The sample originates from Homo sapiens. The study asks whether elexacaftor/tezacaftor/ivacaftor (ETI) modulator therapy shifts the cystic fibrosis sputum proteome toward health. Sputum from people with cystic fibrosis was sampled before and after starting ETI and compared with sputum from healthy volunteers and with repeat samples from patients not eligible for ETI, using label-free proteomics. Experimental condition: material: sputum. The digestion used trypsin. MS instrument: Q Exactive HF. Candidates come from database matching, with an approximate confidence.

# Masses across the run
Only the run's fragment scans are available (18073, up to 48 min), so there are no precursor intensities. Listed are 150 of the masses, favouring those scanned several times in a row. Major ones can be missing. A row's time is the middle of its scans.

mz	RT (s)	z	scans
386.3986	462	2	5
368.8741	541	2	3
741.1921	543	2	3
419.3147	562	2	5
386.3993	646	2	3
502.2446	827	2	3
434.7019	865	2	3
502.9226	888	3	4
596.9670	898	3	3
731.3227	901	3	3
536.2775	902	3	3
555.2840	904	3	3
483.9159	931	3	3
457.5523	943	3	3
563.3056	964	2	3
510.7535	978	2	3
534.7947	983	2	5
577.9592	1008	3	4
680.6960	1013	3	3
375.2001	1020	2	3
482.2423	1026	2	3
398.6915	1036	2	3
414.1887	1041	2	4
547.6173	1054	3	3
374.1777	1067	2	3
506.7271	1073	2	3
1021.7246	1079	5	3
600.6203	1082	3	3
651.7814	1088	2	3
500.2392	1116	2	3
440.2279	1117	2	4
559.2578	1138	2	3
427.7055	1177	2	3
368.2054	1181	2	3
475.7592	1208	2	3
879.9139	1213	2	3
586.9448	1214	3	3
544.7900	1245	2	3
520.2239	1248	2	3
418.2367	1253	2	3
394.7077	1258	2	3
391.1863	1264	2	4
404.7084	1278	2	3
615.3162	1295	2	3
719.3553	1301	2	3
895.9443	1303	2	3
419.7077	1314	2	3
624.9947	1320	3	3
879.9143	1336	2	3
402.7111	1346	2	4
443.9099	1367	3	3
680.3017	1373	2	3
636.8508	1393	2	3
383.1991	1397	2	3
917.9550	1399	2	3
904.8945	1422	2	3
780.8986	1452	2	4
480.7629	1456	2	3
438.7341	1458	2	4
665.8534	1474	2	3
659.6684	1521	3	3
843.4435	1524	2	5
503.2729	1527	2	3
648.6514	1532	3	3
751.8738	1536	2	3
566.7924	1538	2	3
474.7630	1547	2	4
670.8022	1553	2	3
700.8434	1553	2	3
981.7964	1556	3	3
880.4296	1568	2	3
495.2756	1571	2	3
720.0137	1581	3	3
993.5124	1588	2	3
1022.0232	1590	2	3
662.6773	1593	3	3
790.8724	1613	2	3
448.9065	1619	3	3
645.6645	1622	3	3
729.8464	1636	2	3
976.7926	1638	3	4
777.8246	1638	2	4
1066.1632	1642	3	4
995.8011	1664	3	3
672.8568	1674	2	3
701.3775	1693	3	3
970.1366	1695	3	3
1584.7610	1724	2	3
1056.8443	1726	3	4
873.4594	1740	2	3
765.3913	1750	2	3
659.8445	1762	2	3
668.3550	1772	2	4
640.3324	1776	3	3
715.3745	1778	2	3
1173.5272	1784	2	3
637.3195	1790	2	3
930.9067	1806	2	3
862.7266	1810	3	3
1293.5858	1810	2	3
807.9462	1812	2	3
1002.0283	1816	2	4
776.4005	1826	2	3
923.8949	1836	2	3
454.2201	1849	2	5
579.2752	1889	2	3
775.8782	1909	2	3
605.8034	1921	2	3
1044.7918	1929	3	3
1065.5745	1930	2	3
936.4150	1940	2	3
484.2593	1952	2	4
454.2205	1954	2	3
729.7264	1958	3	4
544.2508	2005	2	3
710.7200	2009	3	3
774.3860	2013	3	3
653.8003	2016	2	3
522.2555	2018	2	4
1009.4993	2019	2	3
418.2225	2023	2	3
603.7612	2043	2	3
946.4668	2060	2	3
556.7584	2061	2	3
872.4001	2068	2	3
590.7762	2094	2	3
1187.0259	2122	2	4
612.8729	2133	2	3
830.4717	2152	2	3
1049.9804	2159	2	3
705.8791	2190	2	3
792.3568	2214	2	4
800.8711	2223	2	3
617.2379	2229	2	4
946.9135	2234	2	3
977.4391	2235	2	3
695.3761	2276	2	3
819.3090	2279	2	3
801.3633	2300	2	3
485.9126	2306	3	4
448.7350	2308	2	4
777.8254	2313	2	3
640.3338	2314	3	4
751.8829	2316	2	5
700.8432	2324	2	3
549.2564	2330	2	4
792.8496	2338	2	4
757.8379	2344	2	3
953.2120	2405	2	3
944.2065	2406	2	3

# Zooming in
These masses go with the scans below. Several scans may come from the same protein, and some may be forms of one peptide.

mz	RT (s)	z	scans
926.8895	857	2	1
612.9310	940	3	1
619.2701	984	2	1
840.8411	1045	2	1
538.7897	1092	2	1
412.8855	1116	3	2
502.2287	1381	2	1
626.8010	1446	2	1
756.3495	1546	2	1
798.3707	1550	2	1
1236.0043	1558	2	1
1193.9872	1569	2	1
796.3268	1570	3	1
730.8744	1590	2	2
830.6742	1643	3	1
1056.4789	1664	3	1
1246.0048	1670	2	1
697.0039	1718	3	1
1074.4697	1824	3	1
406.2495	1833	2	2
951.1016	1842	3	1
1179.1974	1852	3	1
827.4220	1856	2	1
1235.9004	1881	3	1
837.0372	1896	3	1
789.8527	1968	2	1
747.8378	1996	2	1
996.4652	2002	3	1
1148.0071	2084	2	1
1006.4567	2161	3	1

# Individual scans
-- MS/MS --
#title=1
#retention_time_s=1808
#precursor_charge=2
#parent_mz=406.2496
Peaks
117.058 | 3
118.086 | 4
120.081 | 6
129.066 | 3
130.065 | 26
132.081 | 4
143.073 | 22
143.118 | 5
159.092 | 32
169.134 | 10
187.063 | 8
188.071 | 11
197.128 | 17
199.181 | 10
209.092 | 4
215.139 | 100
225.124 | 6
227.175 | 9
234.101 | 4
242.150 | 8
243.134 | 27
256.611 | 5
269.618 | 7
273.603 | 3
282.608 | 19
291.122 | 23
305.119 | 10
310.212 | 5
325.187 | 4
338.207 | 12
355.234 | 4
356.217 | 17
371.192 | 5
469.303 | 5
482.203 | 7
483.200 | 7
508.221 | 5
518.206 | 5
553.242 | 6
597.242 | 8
Putative peptide: ELLLQPV
Match probability: 98%
Annotation: 118.086 y1, 197.128 y2-H2O, 215.139 y2, 225.124 b2-H2O, 243.134 b2, 325.187 y3-H2O, 338.207 b3-H2O, 355.234 int(LLQ), 356.217 b3, 469.303 b4

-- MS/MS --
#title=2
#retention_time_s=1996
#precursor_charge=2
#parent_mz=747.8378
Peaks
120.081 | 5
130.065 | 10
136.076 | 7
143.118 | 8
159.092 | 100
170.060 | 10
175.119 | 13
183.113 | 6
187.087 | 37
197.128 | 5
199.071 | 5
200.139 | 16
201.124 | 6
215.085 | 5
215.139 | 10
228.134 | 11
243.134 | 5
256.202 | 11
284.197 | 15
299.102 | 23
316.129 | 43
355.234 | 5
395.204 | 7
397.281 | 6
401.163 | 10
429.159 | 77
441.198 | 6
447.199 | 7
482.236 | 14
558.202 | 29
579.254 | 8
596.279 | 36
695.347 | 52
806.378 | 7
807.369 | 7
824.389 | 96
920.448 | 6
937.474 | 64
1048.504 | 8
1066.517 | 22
Putative peptide: C(+39.99)VWEIEVNSGYR
Match probability: 70%
Annotation: 136.076 Imm-Y, 159.092 Imm-W, 175.119 y1, 215.085 a2, 215.139 int(EI-CO), 243.134 int(EI), 316.129 int(WE), 395.204 y3, 401.163 a3, 429.159 b3, 482.236 y4, 558.202 b4, 579.254 y5-NH3, 596.279 y5, 695.347 y6, 806.378 y7-H2O, 807.369 y7-NH3, 824.389 y7, 920.448 y8-NH3, 937.474 y8, 1048.504 y9-H2O, 1066.517 y9

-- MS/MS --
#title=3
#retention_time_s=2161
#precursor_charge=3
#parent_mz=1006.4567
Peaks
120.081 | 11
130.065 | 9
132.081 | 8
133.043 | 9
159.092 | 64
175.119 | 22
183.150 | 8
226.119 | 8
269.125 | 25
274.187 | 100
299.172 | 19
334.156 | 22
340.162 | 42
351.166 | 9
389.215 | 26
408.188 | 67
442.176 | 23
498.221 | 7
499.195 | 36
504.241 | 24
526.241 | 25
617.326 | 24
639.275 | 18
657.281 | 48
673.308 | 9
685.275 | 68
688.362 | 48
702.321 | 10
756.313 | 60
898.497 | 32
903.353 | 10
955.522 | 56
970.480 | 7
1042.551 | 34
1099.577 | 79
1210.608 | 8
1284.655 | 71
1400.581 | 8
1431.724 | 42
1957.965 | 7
Putative peptide: (-17.03)-QLGC(+57.02)GWAM(+15.99)SAPGNAWFGQGSGPIALDDVR
Match probability: 98%
Annotation: 120.081 Imm-F, 133.043 Imm-C(cam), 159.092 Imm-W, 175.119 y1, 226.119 int(APG), 269.125 int(PGN), 274.187 y2, 334.156 int(WF), 340.162 int(APGN), 389.215 y3, 442.176 b4, 499.195 b5, 504.241 y4, 526.241 int(PGNAW), 617.326 y5, 657.281 a6, 673.308 int(PGNAWF), 685.275 b6, 688.362 y6, 756.313 b7, 898.497 y8, 903.353 b8, 955.522 y9, 1042.551 y10, 1099.577 y11, 1210.608 y12-NH3, 1284.655 y13, 1400.581 b14, 1431.724 y14

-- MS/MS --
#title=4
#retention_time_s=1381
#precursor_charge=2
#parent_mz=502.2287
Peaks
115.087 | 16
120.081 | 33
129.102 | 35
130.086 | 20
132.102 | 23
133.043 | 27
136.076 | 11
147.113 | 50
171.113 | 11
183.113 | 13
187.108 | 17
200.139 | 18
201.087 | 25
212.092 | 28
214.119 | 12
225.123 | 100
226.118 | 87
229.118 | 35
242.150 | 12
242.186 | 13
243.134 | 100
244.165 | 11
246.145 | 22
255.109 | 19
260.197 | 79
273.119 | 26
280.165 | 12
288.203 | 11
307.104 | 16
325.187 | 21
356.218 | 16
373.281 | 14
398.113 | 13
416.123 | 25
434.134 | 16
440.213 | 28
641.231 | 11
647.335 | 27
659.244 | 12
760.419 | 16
Putative peptide: EGSC(+57.02)PQVNI
Match probability: 85%
Annotation: 132.102 y1, 133.043 Imm-C(cam), 229.118 y2-NH3, 246.145 y2, 416.123 b4-H2O, 434.134 b4, 641.231 b6-H2O, 659.244 b6

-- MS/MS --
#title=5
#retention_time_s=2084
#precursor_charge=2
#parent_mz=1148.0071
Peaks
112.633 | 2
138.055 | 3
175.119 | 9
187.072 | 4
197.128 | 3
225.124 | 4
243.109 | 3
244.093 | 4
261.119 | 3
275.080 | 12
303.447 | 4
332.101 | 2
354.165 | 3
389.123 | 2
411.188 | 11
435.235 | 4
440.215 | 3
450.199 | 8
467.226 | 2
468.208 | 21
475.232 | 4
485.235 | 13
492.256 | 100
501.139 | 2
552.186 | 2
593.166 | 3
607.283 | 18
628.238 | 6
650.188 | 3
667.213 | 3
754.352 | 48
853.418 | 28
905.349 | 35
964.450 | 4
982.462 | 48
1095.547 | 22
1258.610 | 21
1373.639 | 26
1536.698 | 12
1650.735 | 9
Putative peptide: QLEGGC(+57.02)NYDYIEVFDGPYR
Match probability: 99%
Annotation: 175.119 y1, 187.072 int(EG), 225.124 b2-NH3, 244.093 int(EGG), 275.080 int(C(+57.02)N), 332.101 int(GC(+57.02)N), 354.165 b3-NH3, 389.123 int(GGC(+57.02)N), 411.188 b4-NH3, 435.235 y3, 467.226 b5-H2O, 468.208 b5-NH3, 475.232 y4-NH3, 485.235 b5, 492.256 y4, 607.283 y5, 628.238 b6-NH3, 754.352 y6, 853.418 y7, 905.349 b8-NH3, 964.450 y8-H2O, 982.462 y8, 1095.547 y9, 1258.610 y10, 1373.639 y11, 1536.698 y12, 1650.735 y13

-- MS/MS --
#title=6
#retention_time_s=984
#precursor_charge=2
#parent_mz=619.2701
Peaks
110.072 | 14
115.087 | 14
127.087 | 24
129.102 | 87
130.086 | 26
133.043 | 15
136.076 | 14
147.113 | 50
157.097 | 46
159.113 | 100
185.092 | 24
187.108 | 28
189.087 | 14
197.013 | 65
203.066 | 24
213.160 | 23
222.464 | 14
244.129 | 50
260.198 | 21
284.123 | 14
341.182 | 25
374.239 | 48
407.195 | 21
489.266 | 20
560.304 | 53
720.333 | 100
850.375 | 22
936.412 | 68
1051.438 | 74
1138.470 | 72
Putative peptide: VSDSEC(+57.02)ADNLK
Match probability: 99%
Annotation: 129.102 y1-H2O, 130.086 y1-NH3, 133.043 Imm-C(cam), 147.113 y1, 159.113 a2, 187.108 b2, 203.066 int(SD), 260.198 y2, 284.123 b3-H2O, 374.239 y3, 489.266 y4, 560.304 y5, 720.333 y6, 936.412 y8, 1051.438 y9, 1138.470 y10

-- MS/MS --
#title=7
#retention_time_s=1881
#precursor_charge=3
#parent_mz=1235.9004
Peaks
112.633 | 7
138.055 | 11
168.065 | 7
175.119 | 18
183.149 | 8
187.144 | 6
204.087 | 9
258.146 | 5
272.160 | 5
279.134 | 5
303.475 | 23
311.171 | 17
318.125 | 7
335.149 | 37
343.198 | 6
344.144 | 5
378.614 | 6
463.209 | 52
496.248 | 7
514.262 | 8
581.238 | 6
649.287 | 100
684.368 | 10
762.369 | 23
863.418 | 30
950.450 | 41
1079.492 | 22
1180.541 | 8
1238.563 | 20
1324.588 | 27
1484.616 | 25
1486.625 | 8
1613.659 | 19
Putative peptide: AVSALGNAYFGSGSGPITLDDVEC(+57.02)SGTESTLWQC(+57.02)R
Match probability: 90%
Annotation: 175.119 y1, 258.146 b3, 272.160 int(SAL), 311.171 b4-H2O, 318.125 y2-NH3, 335.149 y2, 344.144 int(LDD), 463.209 y3, 649.287 y4, 684.368 b8, 762.369 y5, 863.418 y6, 950.450 y7, 1079.492 y8, 1180.541 y9, 1324.588 y11, 1484.616 y12, 1613.659 y13

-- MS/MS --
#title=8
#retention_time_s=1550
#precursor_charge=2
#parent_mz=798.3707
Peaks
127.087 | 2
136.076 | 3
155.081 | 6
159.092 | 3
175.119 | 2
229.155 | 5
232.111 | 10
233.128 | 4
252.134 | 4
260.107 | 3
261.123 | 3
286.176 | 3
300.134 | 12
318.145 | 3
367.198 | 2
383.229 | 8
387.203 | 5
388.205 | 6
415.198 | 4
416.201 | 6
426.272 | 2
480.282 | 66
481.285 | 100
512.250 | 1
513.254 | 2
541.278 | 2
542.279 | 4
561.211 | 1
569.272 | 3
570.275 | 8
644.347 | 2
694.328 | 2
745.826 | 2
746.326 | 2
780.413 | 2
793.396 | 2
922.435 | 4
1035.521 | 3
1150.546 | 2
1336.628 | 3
Putative peptide: C(+57.02)VWDIEVQNNYR
Match probability: 90%
Annotation: 136.076 Imm-Y, 159.092 Imm-W, 175.119 y1, 232.111 a2, 260.107 b2, 561.211 b4, 694.328 y5, 793.396 y6, 922.435 y7, 1035.521 y8, 1150.546 y9, 1336.628 y10

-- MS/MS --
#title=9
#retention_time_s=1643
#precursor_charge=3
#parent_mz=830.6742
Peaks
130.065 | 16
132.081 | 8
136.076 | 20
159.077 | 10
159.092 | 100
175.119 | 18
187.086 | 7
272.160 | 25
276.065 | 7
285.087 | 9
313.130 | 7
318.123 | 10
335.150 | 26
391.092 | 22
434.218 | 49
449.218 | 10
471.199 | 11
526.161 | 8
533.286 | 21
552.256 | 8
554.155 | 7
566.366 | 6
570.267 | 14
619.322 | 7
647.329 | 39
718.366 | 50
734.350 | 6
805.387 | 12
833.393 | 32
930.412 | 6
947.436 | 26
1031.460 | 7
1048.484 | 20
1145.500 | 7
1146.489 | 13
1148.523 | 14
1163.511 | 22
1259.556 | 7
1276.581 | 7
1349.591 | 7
Putative peptide: GSWGTVC(+57.02)DDYWDTNDANVVC(+57.02)R
Match probability: 99%
Annotation: 136.076 Imm-Y, 159.077 int(GT), 159.092 Imm-W, 175.119 y1, 276.065 int(C(+57.02)D), 313.130 b3-H2O, 318.123 y2-NH3, 335.150 y2, 391.092 int(C(+57.02)DD), 434.218 y3, 471.199 b5-H2O, 533.286 y4, 554.155 int(C(+57.02)DDY), 570.267 b6-H2O, 647.329 y5, 718.366 y6, 833.393 y7, 930.412 y8-NH3, 947.436 y8, 1031.460 y9-NH3, 1048.484 y9, 1145.500 y10-H2O, 1146.489 y10-NH3, 1163.511 y10, 1349.591 y11

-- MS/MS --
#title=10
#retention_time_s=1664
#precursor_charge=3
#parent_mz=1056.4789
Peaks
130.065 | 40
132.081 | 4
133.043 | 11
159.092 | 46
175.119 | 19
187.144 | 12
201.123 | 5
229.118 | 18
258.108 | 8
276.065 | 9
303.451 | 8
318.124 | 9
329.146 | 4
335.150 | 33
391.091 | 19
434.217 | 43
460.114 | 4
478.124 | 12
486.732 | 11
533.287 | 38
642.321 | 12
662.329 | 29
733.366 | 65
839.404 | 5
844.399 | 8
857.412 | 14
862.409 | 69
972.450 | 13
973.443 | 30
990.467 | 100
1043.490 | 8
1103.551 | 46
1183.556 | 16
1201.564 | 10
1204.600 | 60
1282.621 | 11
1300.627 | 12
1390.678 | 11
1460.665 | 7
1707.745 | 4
Putative peptide: VEIYHGGTWGTVC(+57.02)DDSWTIQEAEVVC(+57.02)R
Match probability: 99%
Annotation: 133.043 Imm-C(cam), 159.092 Imm-W, 175.119 y1, 201.123 a2, 229.118 b2, 258.108 int(QE), 276.065 int(C(+57.02)D), 318.124 y2-NH3, 329.146 int(QEA), 335.150 y2, 391.091 int(C(+57.02)DD), 434.217 y3, 478.124 int(C(+57.02)DDS), 486.732 y8-H2O^2+, 533.287 y4, 642.321 b5, 662.329 y5, 733.366 y6, 839.404 b8-H2O, 844.399 y7-H2O, 857.412 b8, 862.409 y7, 972.450 y8-H2O, 973.443 y8-NH3, 990.467 y8, 1043.490 b9, 1103.551 y9, 1183.556 b11-H2O, 1201.564 b11, 1204.600 y10, 1282.621 b12-H2O, 1300.627 b12, 1390.678 y11, 1460.665 b13

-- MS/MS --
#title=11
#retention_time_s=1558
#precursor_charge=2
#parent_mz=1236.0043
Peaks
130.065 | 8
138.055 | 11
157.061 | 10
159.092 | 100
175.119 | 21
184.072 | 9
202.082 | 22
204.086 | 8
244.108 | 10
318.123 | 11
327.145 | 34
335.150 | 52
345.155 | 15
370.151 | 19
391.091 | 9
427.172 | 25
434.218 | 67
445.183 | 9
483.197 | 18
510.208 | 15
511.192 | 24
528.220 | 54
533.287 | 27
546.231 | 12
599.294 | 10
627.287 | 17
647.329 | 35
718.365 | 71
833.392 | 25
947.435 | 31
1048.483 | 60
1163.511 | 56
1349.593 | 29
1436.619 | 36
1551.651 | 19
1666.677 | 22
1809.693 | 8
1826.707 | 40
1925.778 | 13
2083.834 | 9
Putative peptide: (+57.02)-GSWGTVC(+57.02)DDSWDTNDANVVC(+57.02)R
Match probability: 60%
Annotation: 159.092 Imm-W, 175.119 y1, 184.072 b2-H2O, 202.082 b2, 244.108 int(WG), 318.123 y2-NH3, 327.145 int(WGT-H2O), 335.150 y2, 345.155 int(WGT), 370.151 b3-H2O, 391.091 int(C(+57.02)DD), 427.172 b4-H2O, 434.218 y3, 445.183 b4, 528.220 b5-H2O, 533.287 y4, 546.231 b5, 627.287 b6-H2O, 647.329 y5, 718.365 y6, 833.392 y7, 947.435 y8, 1048.483 y9, 1163.511 y10, 1349.593 y11, 1436.619 y12, 1551.651 y13, 1666.677 y14, 1809.693 y15-NH3, 1826.707 y15, 1925.778 y16, 2083.834 y18

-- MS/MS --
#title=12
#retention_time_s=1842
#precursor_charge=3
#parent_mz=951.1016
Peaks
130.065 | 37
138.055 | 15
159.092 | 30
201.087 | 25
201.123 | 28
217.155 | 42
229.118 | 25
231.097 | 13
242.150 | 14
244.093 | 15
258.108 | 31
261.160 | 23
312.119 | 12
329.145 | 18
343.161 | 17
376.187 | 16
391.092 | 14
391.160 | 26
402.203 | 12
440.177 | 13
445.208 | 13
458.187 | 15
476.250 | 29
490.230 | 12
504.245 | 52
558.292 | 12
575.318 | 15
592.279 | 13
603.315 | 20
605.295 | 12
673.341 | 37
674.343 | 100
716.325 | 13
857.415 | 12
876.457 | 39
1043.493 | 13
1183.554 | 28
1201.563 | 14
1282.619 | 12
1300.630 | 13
Against scan 10, the neutral mass is about 316.13 Da lighter. Recurring here: scan 10's b2, b8, b9, b11 and b12. Moved by the same mass: scan 10's y4 to 217.155 (y2 here).
Putative peptide: VEIYHGGTWGTVC(+57.02)DDSWTIQEAEVV
Match probability: 90%
Annotation: 159.092 Imm-W, 201.123 a2, 217.155 y2, 229.118 b2, 329.145 int(QEA), 391.092 int(C(+57.02)DD), 458.187 int(QEAE), 592.279 b11-H2O^2+, 857.415 b8, 1043.493 b9, 1183.554 b11-H2O, 1201.563 b11, 1282.619 b12-H2O, 1300.630 b12

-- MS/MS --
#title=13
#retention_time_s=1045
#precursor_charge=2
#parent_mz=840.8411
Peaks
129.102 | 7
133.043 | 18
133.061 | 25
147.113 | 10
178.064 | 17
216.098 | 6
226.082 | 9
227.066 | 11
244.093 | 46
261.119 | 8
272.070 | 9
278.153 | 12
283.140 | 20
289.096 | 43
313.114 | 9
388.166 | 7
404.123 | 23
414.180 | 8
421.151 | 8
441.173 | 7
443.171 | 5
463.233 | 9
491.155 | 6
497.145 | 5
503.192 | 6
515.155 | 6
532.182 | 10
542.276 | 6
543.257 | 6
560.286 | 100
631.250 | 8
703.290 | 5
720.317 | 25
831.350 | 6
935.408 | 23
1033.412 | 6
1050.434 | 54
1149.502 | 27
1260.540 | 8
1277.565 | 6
Putative peptide: DQC(+57.02)QVDSQC(+57.02)PGQMK
Match probability: 99%
Annotation: 129.102 y1-H2O, 133.043 Imm-C(cam), 147.113 y1, 216.098 a2, 226.082 b2-H2O, 227.066 b2-NH3, 244.093 b2, 278.153 y2, 283.140 int(PGQ), 289.096 int(QC(+57.02)), 388.166 int(C(+57.02)QV), 404.123 b3, 414.180 int(PGQM), 443.171 int(QC(+57.02)PG), 463.233 y4, 491.155 int(DSQC(+57.02)), 503.192 int(C(+57.02)QVD), 515.155 b4-NH3, 532.182 b4, 543.257 y5-NH3, 560.286 y5, 631.250 b5, 703.290 y6-NH3, 720.317 y6, 831.350 y7-NH3, 935.408 y8, 1033.412 y9-NH3, 1050.434 y9, 1149.502 y10, 1260.540 y11-NH3, 1277.565 y11

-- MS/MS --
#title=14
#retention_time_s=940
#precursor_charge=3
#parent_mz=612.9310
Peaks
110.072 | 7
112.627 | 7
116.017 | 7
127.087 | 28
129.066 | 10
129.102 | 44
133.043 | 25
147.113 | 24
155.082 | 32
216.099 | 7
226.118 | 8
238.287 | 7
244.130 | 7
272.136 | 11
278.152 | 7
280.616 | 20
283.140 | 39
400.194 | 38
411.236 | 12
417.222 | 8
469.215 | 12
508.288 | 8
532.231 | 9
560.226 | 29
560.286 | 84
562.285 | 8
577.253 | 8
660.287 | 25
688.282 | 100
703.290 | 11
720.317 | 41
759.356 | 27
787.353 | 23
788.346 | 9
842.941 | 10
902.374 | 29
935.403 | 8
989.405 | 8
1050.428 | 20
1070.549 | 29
Compared with scan 13, this peptide measures about 156.10 Da heavier. Recurring here: scan 13's y1, y2, y5, y6, y8 and y9. Moved by the same mass: that scan's b2 to 400.194 (b3 here), b3 to 560.226 (b4 here), b4 to 688.282 (b5 here), b5 to 787.353 (b6 here).
Putative peptide: RDQC(+57.02)QVDSQC(+57.02)PGQMK
Match probability: 99%
Annotation: 127.087 int(PG-CO), 129.102 y1-H2O, 133.043 Imm-C(cam), 147.113 y1, 155.082 int(PG), 216.099 int(SQ), 272.136 b2, 278.152 y2, 280.616 b4^2+, 283.140 int(PGQ), 400.194 b3, 532.231 a4, 560.226 b4, 560.286 y5, 660.287 a5, 688.282 b5, 703.290 y6-NH3, 720.317 y6, 759.356 a6, 787.353 b6, 902.374 b7, 935.403 y8, 989.405 b8, 1050.428 y9

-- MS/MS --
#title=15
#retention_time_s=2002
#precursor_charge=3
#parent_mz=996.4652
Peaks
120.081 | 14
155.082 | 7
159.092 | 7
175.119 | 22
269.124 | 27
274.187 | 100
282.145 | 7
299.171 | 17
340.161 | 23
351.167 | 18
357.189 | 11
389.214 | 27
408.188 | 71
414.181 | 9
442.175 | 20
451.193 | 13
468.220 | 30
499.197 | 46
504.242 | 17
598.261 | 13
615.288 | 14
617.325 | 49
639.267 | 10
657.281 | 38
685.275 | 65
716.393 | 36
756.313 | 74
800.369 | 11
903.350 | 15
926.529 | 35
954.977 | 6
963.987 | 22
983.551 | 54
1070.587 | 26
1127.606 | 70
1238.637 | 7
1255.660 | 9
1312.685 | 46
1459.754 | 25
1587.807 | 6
Putative peptide: (-17.03)-QLGC(+57.02)GWAM(+15.99)SAPGNAQFGQGSGPIVLDDVR
Match probability: 99%
Annotation: 120.081 Imm-F, 155.082 int(PG), 159.092 Imm-W, 175.119 y1, 269.124 int(PGN), 274.187 y2, 282.145 b3, 340.161 int(APGN), 389.214 y3, 414.181 a4, 442.175 b4, 468.220 int(PGNAQ), 499.197 b5, 504.242 y4, 615.288 int(PGNAQF), 617.325 y5, 657.281 a6, 685.275 b6, 716.393 y6, 756.313 b7, 903.350 b8, 926.529 y8, 954.977 y19-H2O^2+, 963.987 y19^2+, 983.551 y9, 1070.587 y10, 1127.606 y11, 1238.637 y12-NH3, 1255.660 y12, 1312.685 y13, 1459.754 y14, 1587.807 y15

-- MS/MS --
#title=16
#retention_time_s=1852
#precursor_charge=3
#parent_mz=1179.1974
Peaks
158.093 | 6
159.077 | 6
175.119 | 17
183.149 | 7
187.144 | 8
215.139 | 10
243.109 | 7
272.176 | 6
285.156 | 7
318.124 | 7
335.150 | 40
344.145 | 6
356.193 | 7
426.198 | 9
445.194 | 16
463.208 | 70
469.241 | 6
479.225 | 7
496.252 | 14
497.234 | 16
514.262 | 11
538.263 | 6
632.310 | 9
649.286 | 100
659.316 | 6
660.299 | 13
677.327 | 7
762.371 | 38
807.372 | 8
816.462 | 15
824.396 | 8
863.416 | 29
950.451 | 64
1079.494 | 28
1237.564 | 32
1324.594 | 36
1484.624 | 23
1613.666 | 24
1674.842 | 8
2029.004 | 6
Against scan 7, the neutral mass is about 170.11 Da lighter. Shared peaks include scan 7's y4, y5, y6, y7, y8, y11, y12 and y13. Moved by the same mass: scan 7's b8 to 514.262 (b6 here).
Putative peptide: SALGNAYFGSGSGPITLDDVEC(+57.02)SGTESTLWQC(+57.02)R
Match probability: 99%
Annotation: 158.093 y1-NH3, 159.077 b2, 175.119 y1, 187.144 int(IT-CO), 215.139 int(IT), 243.109 int(GNA), 285.156 int(LGN), 318.124 y2-NH3, 335.150 y2, 344.145 int(LDD), 356.193 int(ALGN), 426.198 b5-NH3, 445.194 y3-H2O, 463.208 y3, 496.252 b6-H2O, 497.234 b6-NH3, 514.262 b6, 649.286 y4, 659.316 b7-H2O, 660.299 b7-NH3, 677.327 b7, 762.371 y5, 807.372 b8-NH3, 824.396 b8, 863.416 y6, 950.451 y7, 1079.494 y8, 1237.564 y10, 1324.594 y11, 1484.624 y12, 1613.666 y13

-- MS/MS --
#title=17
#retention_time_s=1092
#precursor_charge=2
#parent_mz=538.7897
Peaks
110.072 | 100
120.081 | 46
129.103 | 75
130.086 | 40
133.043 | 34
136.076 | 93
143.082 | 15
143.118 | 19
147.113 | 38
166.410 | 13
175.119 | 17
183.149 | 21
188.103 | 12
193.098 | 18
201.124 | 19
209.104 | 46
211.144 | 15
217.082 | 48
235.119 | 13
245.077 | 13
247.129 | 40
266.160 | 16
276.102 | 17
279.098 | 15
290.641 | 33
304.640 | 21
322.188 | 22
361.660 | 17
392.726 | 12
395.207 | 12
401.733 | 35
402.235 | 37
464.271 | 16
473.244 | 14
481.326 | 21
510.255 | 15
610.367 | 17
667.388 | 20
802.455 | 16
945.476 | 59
Putative peptide: RKPVEGYDI
Match probability: 98%
Annotation: 136.076 Imm-Y, 247.129 y2, 473.244 b8^2+, 481.326 b4, 610.367 b5, 667.388 b6, 945.476 b8

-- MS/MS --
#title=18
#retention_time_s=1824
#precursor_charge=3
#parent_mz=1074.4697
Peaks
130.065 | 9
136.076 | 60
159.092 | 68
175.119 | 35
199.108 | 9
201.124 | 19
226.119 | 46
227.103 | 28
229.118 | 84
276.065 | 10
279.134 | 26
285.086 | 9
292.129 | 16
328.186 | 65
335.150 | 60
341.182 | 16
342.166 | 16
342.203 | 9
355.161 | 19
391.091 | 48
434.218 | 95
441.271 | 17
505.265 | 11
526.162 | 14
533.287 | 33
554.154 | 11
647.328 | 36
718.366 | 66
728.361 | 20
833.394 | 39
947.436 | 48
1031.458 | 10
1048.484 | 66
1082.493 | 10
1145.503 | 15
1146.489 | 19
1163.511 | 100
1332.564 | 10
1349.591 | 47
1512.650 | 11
Relative to scan 9, this peptide measures about 731.39 Da heavier. Recurring here: that scan's y4, y5, y6, y7, y8, y9, y10 and y11.
Putative peptide: VEVLYQGSWGTVC(+57.02)DDYWDTNDANVVC(+57.02)R
Match probability: 99%
Annotation: 136.076 Imm-Y, 159.092 Imm-W, 175.119 y1, 201.124 a2, 229.118 b2, 276.065 int(C(+57.02)D), 292.129 int(YQ), 328.186 b3, 335.150 y2, 342.203 int(EVL), 391.091 int(C(+57.02)DD), 434.218 y3, 441.271 b4, 505.265 int(EVLY), 533.287 y4, 554.154 int(C(+57.02)DDY), 647.328 y5, 718.366 y6, 833.394 y7, 947.436 y8, 1031.458 y9-NH3, 1048.484 y9, 1145.503 y10-H2O, 1146.489 y10-NH3, 1163.511 y10, 1332.564 y11-NH3, 1349.591 y11, 1512.650 y12

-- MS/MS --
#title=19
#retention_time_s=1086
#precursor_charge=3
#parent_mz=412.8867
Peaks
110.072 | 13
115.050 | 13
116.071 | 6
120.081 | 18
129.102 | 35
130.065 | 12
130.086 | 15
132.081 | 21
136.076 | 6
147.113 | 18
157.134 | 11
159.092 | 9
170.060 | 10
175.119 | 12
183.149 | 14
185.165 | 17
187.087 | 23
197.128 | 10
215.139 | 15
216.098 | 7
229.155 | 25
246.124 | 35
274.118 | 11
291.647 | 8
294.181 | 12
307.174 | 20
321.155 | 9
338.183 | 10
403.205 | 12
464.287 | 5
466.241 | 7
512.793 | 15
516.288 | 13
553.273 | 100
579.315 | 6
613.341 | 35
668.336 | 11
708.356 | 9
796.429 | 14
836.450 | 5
Putative peptide: IATDKEDVAFK
Match probability: 95%
Annotation: 120.081 Imm-F, 129.102 y1-H2O, 130.086 y1-NH3, 147.113 y1, 157.134 a2, 294.181 y2, 464.287 y4, 579.315 y5, 708.356 y6, 836.450 y7

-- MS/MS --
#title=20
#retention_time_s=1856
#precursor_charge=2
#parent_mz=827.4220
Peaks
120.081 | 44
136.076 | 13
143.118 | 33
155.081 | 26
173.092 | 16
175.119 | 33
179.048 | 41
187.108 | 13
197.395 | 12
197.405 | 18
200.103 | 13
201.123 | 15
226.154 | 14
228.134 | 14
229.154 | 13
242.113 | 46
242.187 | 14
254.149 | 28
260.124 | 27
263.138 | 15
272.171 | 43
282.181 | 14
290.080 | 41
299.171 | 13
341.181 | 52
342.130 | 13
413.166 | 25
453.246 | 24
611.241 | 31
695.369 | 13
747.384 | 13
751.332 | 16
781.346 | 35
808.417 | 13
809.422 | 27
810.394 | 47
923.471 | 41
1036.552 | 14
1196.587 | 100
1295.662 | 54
Putative peptide: TASVVC(+57.02)LLNNFYPR
Match probability: 99%
Annotation: 120.081 Imm-F, 136.076 Imm-Y, 155.081 b2-H2O, 173.092 b2, 175.119 y1, 187.108 int(SV), 228.134 int(LN), 242.113 b3-H2O, 260.124 b3, 272.171 y2, 341.181 b4-H2O, 810.394 y6, 923.471 y7, 1036.552 y8, 1196.587 y9, 1295.662 y10

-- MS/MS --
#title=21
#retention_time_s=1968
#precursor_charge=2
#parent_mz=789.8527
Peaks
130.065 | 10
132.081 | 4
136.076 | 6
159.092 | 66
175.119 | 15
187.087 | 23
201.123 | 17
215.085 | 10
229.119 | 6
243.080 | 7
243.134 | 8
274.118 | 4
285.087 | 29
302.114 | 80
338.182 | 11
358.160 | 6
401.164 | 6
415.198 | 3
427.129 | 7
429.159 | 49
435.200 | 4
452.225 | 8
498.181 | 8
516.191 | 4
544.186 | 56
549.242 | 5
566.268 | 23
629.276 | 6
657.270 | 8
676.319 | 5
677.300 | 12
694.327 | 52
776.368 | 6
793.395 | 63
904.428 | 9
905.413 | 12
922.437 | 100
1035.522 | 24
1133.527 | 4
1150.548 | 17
Compared with scan 8, the neutral mass is about 17.04 Da lighter. Recurring here: scan 8's y1, y5, y6, y7, y8 and y9. Moved by the same mass: scan 8's b4 to 544.186.
Putative peptide: C(+39.99)VWDIEVQNNYR
Match probability: 75%
Annotation: 136.076 Imm-Y, 159.092 Imm-W, 175.119 y1, 201.123 int(DI-CO), 215.085 a2, 229.119 int(DI), 243.080 b2, 243.134 int(IE), 274.118 int(WD-CO), 302.114 int(WD), 338.182 y2, 358.160 int(DIE), 401.164 a3, 415.198 int(WDI), 429.159 b3, 435.200 y3-NH3, 452.225 y3, 516.191 a4, 544.186 b4, 549.242 y4-NH3, 566.268 y4, 629.276 a5, 657.270 b5, 677.300 y5-NH3, 694.327 y5, 776.368 y6-NH3, 793.395 y6, 904.428 y7-H2O, 905.413 y7-NH3, 922.437 y7, 1035.522 y8, 1133.527 y9-NH3, 1150.548 y9

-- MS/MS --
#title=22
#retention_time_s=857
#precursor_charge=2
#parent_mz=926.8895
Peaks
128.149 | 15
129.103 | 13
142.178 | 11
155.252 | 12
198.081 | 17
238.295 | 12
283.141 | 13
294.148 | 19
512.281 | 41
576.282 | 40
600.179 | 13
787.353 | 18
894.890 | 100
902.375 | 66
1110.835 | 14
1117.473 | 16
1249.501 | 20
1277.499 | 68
Compared with scan 14, the neutral mass is about 15.99 Da heavier. Recurring here: that scan's b6 and b7. Shifted by that mass: that scan's y2 to 294.148, y5 to 576.282.
Putative peptide: RDQC(+57.02)QVDSQC(+57.02)PGQM(+15.99)K
Match probability: 85%
Annotation: 129.103 y1-H2O, 283.141 int(PGQ), 294.148 y2, 512.281 y5-CH4SO, 576.282 y5, 787.353 b6, 894.890 prec-CH4SO^2+, 902.375 b7, 1117.473 b9, 1249.501 a10, 1277.499 b10

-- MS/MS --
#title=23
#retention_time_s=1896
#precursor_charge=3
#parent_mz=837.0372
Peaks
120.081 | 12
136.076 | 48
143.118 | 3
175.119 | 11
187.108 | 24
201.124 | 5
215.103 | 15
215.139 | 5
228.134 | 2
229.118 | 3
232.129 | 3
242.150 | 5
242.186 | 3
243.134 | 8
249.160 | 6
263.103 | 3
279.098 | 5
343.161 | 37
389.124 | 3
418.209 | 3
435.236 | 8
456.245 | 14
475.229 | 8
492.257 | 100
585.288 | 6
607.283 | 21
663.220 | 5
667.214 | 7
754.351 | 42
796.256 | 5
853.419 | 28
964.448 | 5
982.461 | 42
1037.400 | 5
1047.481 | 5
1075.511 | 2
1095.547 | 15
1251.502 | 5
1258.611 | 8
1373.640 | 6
Against scan 5, the neutral mass is about 214.09 Da heavier. Recurring here: scan 5's y4, y5, y6, y7, y8, y9, y10 and y11.
Putative peptide: DVQLEGGC(+57.02)NYDYIEVFDGPYR
Match probability: 99%
Annotation: 120.081 Imm-F, 136.076 Imm-Y, 175.119 y1, 187.108 a2, 201.124 int(EV-CO), 215.103 b2, 215.139 int(LE-CO), 228.134 int(VQ), 229.118 int(EV), 242.150 int(QL), 243.134 int(LE), 263.103 int(FD), 279.098 int(YD), 343.161 b3, 389.124 int(GGC(+57.02)N), 418.209 y3-NH3, 435.236 y3, 456.245 b4, 475.229 y4-NH3, 492.257 y4, 585.288 b5, 607.283 y5, 754.351 y6, 853.419 y7, 964.448 y8-H2O, 982.461 y8, 1095.547 y9, 1251.502 b11, 1258.611 y10, 1373.640 y11

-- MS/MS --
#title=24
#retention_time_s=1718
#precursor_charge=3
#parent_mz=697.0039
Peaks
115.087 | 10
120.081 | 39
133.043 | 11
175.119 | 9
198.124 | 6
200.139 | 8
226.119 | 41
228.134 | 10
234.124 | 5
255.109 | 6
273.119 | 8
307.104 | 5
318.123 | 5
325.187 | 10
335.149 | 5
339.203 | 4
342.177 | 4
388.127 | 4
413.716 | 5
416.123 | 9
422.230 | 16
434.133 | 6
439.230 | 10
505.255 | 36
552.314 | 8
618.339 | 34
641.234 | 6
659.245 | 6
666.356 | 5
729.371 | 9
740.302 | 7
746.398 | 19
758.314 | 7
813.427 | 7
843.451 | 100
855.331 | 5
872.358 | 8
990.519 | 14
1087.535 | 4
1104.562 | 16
Putative peptide: EGSC(+57.02)PQVNINFPQLGLC(+57.02)R
Match probability: 99%
Annotation: 120.081 Imm-F, 133.043 Imm-C(cam), 175.119 y1, 198.124 int(PQ-CO), 200.139 int(QV-CO), 226.119 int(PQ), 228.134 int(QV), 318.123 y2-NH3, 325.187 int(PQV), 335.149 y2, 339.203 int(PQL), 342.177 int(QVN), 413.716 y7-NH3^2+, 416.123 b4-H2O, 422.230 y7^2+, 434.133 b4, 439.230 int(PQVN), 505.255 y4, 552.314 int(PQVNI), 618.339 y5, 641.234 b6-H2O, 659.245 b6, 666.356 int(PQVNIN), 729.371 y6-NH3, 740.302 b7-H2O, 746.398 y6, 758.314 b7, 843.451 y7, 855.331 b8-NH3, 872.358 b8, 990.519 y8, 1087.535 y9-NH3, 1104.562 y9

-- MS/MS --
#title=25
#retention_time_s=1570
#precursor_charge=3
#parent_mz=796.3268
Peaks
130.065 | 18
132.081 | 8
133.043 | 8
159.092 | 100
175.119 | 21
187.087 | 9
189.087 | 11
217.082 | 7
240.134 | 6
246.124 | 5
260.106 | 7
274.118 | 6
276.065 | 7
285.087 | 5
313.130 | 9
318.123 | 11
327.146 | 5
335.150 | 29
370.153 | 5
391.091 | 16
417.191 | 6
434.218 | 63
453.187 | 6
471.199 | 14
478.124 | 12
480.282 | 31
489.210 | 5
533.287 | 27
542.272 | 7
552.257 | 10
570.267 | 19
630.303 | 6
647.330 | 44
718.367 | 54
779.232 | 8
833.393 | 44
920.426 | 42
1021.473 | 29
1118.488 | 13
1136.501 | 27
Putative peptide: GSWGTVC(+57.02)DDSWDTSDANVVC(+57.02)R
Match probability: 99%
Annotation: 133.043 Imm-C(cam), 159.092 Imm-W, 175.119 y1, 189.087 int(TS), 217.082 int(DT), 246.124 int(SW-CO), 260.106 int(VC(+57.02)), 274.118 int(SW), 276.065 int(C(+57.02)D), 313.130 b3-H2O, 318.123 y2-NH3, 335.150 y2, 370.153 b4-H2O, 391.091 int(C(+57.02)DD), 417.191 y3-NH3, 434.218 y3, 471.199 b5-H2O, 478.124 int(C(+57.02)DDS), 489.210 b5, 533.287 y4, 570.267 b6-H2O, 630.303 y5-NH3, 647.330 y5, 718.367 y6, 833.393 y7, 920.426 y8, 1021.473 y9, 1118.488 y10-H2O, 1136.501 y10

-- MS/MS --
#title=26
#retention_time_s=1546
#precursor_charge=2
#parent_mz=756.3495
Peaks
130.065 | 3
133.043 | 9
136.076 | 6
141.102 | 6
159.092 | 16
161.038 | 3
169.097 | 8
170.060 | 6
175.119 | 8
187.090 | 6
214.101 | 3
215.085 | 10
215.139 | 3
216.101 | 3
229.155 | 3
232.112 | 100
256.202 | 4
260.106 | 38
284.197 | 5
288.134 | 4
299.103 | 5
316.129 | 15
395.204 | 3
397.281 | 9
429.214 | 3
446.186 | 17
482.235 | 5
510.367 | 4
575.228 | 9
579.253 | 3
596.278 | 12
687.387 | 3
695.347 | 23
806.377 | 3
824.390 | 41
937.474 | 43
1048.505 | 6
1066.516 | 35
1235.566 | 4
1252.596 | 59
Putative peptide: C(+57.02)VWEIEVNSGYR
Match probability: 99%
Annotation: 133.043 a1, 136.076 Imm-Y, 159.092 Imm-W, 175.119 y1, 232.112 a2, 260.106 b2, 288.134 int(WE-CO), 316.129 int(WE), 395.204 y3, 429.214 int(WEI), 446.186 b3, 482.235 y4, 575.228 b4, 579.253 y5-NH3, 596.278 y5, 695.347 y6, 806.377 y7-H2O, 824.390 y7, 937.474 y8, 1048.505 y9-H2O, 1066.516 y9, 1235.566 y10-NH3, 1252.596 y10

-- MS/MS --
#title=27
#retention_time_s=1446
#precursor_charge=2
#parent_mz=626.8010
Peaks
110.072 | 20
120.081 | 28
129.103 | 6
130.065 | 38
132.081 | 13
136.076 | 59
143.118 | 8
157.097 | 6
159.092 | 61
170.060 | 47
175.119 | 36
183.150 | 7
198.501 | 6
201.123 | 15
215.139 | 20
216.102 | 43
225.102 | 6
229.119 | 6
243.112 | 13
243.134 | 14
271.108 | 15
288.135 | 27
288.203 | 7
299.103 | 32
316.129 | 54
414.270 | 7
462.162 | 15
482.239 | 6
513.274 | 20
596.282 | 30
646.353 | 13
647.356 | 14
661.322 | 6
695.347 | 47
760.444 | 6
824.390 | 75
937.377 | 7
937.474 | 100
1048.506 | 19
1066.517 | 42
Compared with scan 26, this peptide measures about 259.10 Da lighter. The peaks in common include that scan's y1, y4, y5, y6, y7, y8 and y9. Moved by the same mass: that scan's b4 to 316.129 (b2 here).
Putative peptide: WEIEVNSGYR
Match probability: 99%
Annotation: 136.076 Imm-Y, 159.092 Imm-W, 175.119 y1, 201.123 int(EV-CO), 215.139 int(EI-CO), 229.119 int(EV), 243.134 int(EI), 288.135 a2, 316.129 b2, 482.239 y4, 596.282 y5, 695.347 y6, 824.390 y7, 937.474 y8, 1048.506 y9-H2O, 1066.517 y9

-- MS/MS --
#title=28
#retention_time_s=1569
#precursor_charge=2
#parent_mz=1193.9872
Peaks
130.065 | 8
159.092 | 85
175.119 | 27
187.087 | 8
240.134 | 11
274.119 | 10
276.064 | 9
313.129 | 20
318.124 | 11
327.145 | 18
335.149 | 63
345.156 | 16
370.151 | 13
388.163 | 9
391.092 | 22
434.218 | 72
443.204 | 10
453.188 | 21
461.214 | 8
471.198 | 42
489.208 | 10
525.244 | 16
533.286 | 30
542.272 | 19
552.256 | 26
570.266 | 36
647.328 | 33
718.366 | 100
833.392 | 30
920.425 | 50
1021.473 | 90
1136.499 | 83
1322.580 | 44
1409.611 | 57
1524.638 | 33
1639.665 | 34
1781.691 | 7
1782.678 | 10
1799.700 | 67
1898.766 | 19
The same neutral mass as scan 25, at another charge and at about the same time. The peaks in common include that scan's y3, y4, y5, y6, y7, y8, y9 and y10.
Putative peptide: GSWGTVC(+57.02)DDSWDTSDANVVC(+57.02)R
Match probability: 99%
Annotation: 159.092 Imm-W, 175.119 y1, 274.119 int(SW), 276.064 int(C(+57.02)D), 313.129 b3-H2O, 318.124 y2-NH3, 327.145 int(WGT-H2O), 335.149 y2, 345.156 int(WGT), 370.151 b4-H2O, 388.163 b4, 391.092 int(C(+57.02)DD), 434.218 y3, 461.214 a5, 471.198 b5-H2O, 489.208 b5, 533.286 y4, 570.266 b6-H2O, 647.328 y5, 718.366 y6, 833.392 y7, 920.425 y8, 1021.473 y9, 1136.499 y10, 1322.580 y11, 1409.611 y12, 1524.638 y13, 1639.665 y14, 1781.691 y15-H2O, 1782.678 y15-NH3, 1799.700 y15, 1898.766 y16

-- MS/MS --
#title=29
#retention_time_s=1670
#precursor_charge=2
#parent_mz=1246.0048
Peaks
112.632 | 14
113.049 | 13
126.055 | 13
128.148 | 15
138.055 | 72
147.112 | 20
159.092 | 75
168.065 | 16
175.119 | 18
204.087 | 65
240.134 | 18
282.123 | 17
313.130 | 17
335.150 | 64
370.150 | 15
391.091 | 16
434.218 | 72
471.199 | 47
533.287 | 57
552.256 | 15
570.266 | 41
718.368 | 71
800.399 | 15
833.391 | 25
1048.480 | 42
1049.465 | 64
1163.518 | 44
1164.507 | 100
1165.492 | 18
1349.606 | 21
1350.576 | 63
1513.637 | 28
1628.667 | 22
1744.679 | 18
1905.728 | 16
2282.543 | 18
Relative to scan 9, this peptide measures about 0.99 Da heavier. Recurring here: scan 9's y1, y2, y3, y4, y6 and y7. Shifted by that mass: that scan's y9 to 1049.465, y10 to 1164.507, y11 to 1350.576.
Putative peptide: GSWGTVC(+57.02)DDYWDTN(+0.98)DANVVC(+57.02)R
Match probability: 90%
Annotation: 159.092 Imm-W, 175.119 y1, 313.130 b3-H2O, 335.150 y2, 370.150 b4-H2O, 391.091 int(C(+57.02)DD), 434.218 y3, 471.199 b5-H2O, 533.287 y4, 570.266 b6-H2O, 718.368 y6, 833.391 y7, 1049.465 y9, 1164.507 y10, 1350.576 y11, 1513.637 y12, 1628.667 y13

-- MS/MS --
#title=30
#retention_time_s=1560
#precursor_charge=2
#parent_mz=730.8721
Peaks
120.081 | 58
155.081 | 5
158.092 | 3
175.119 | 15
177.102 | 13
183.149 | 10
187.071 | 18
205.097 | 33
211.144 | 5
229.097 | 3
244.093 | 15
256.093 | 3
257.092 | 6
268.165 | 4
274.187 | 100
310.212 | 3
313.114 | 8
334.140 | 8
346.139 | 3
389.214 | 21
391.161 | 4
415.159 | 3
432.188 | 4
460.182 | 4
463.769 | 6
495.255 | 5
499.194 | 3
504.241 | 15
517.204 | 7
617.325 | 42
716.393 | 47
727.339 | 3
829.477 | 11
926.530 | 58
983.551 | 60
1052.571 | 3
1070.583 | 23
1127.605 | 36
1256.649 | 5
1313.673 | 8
Against scan 15, this peptide measures about 1526.64 Da lighter. The peaks in common include that scan's y3, y4, y5, y6, y8, y9, y10 and y11.
Putative peptide: FGQ(+0.98)GSGPIVLDDVR
Match probability: 99%
Annotation: 120.081 Imm-F, 155.081 int(GP), 158.092 y1-NH3, 175.119 y1, 177.102 a2, 183.149 int(PI-CO), 187.071 int(GQ(+0.98)), 205.097 b2, 211.144 int(PI), 244.093 int(GQ(+0.98)G), 268.165 int(GPI), 274.187 y2, 310.212 int(PIV), 334.140 b3, 389.214 y3, 391.161 b4, 460.182 b5-H2O, 463.769 y8^2+, 504.241 y4, 517.204 b6-H2O, 617.325 y5, 716.393 y6, 727.339 b8-H2O, 829.477 y7, 926.530 y8, 983.551 y9, 1052.571 y10-H2O, 1070.583 y10, 1127.605 y11, 1256.649 y12, 1313.673 y13

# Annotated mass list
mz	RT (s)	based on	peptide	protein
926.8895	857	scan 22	RDQC(+57.02)QVDSQC(+57.02)PGQM(+15.99)K	WFDC2
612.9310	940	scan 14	RDQC(+57.02)QVDSQC(+57.02)PGQMK	WFDC2
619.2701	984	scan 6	VSDSEC(+57.02)ADNLK	WFDC2
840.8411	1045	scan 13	DQC(+57.02)QVDSQC(+57.02)PGQMK	WFDC2
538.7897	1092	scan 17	RKPVEGYDI	ARPC4
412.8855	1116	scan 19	IATDKEDVAFK	MDH1
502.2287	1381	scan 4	EGSC(+57.02)PQVNI	WFDC2
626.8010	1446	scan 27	WEIEVNSGYR	DMBT1
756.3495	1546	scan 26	C(+57.02)VWEIEVNSGYR	DMBT1
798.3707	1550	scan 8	C(+57.02)VWDIEVQNNYR	DMBT1
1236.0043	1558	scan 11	(+57.02)-GSWGTVC(+57.02)DDSWDTNDANVVC(+57.02)R (uncertain)	DMBT1, if the peptide is right
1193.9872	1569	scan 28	GSWGTVC(+57.02)DDSWDTSDANVVC(+57.02)R	DMBT1
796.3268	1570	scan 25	GSWGTVC(+57.02)DDSWDTSDANVVC(+57.02)R	DMBT1
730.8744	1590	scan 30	FGQ(+0.98)GSGPIVLDDVR	DMBT1
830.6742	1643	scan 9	GSWGTVC(+57.02)DDYWDTNDANVVC(+57.02)R	DMBT1
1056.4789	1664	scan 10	VEIYHGGTWGTVC(+57.02)DDSWTIQEAEVVC(+57.02)R	DMBT1
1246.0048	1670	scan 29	GSWGTVC(+57.02)DDYWDTN(+0.98)DANVVC(+57.02)R	DMBT1
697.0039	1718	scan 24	EGSC(+57.02)PQVNINFPQLGLC(+57.02)R	WFDC2
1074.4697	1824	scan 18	VEVLYQGSWGTVC(+57.02)DDYWDTNDANVVC(+57.02)R	DMBT1
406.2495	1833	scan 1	ELLLQPV	ARPC4
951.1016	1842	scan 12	VEIYHGGTWGTVC(+57.02)DDSWTIQEAEVV	DMBT1
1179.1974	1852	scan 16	SALGNAYFGSGSGPITLDDVEC(+57.02)SGTESTLWQC(+57.02)R	DMBT1
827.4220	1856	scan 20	TASVVC(+57.02)LLNNFYPR	Immunoglobulin kappa light chain (P0DOX7) (or a close relative)
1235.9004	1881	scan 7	AVSALGNAYFGSGSGPITLDDVEC(+57.02)SGTESTLWQC(+57.02)R	DMBT1
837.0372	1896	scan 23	DVQLEGGC(+57.02)NYDYIEVFDGPYR	DMBT1
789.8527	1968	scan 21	C(+39.99)VWDIEVQNNYR (uncertain)	DMBT1, if the peptide is right
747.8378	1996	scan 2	C(+39.99)VWEIEVNSGYR (uncertain)	DMBT1, if the peptide is right
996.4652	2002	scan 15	(-17.03)-QLGC(+57.02)GWAM(+15.99)SAPGNAQFGQGSGPIVLDDVR	DMBT1
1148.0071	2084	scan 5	QLEGGC(+57.02)NYDYIEVFDGPYR	DMBT1
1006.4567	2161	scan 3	(-17.03)-QLGC(+57.02)GWAM(+15.99)SAPGNAWFGQGSGPIALDDVR	DMBT1

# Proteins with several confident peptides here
- Scans 1 and 17: 2 peptides of Actin-related protein 2/3 complex subunit 4 (ARPC4, P59998). These scans cover residues 45-51 and 106-114 of its 168 residues.
- Scans 3, 5, 7, 8, 9, 10, 12, 15, 16, 18, 23, 25, 26, 27, 28, 29 and 30: 15 peptides of Scavenger receptor cysteine-rich domain-containing protein DMBT1 (DMBT1, Q9UGM3). These scans cover residues 142-170, 253-302, 382-402, 1522-1548, 1792-1803, 1899-1925, 1932-1966, 2034-2045 and 2052-2072 of its 2413 residues. Scans 2, 11 and 21 may belong here too.
- Scans 4, 6, 13, 14, 22 and 24: 5 peptides of WAP four-disulfide core domain protein 2 (WFDC2, Q14508). These scans cover residues 50-60 and 77-108 of its 124 residues.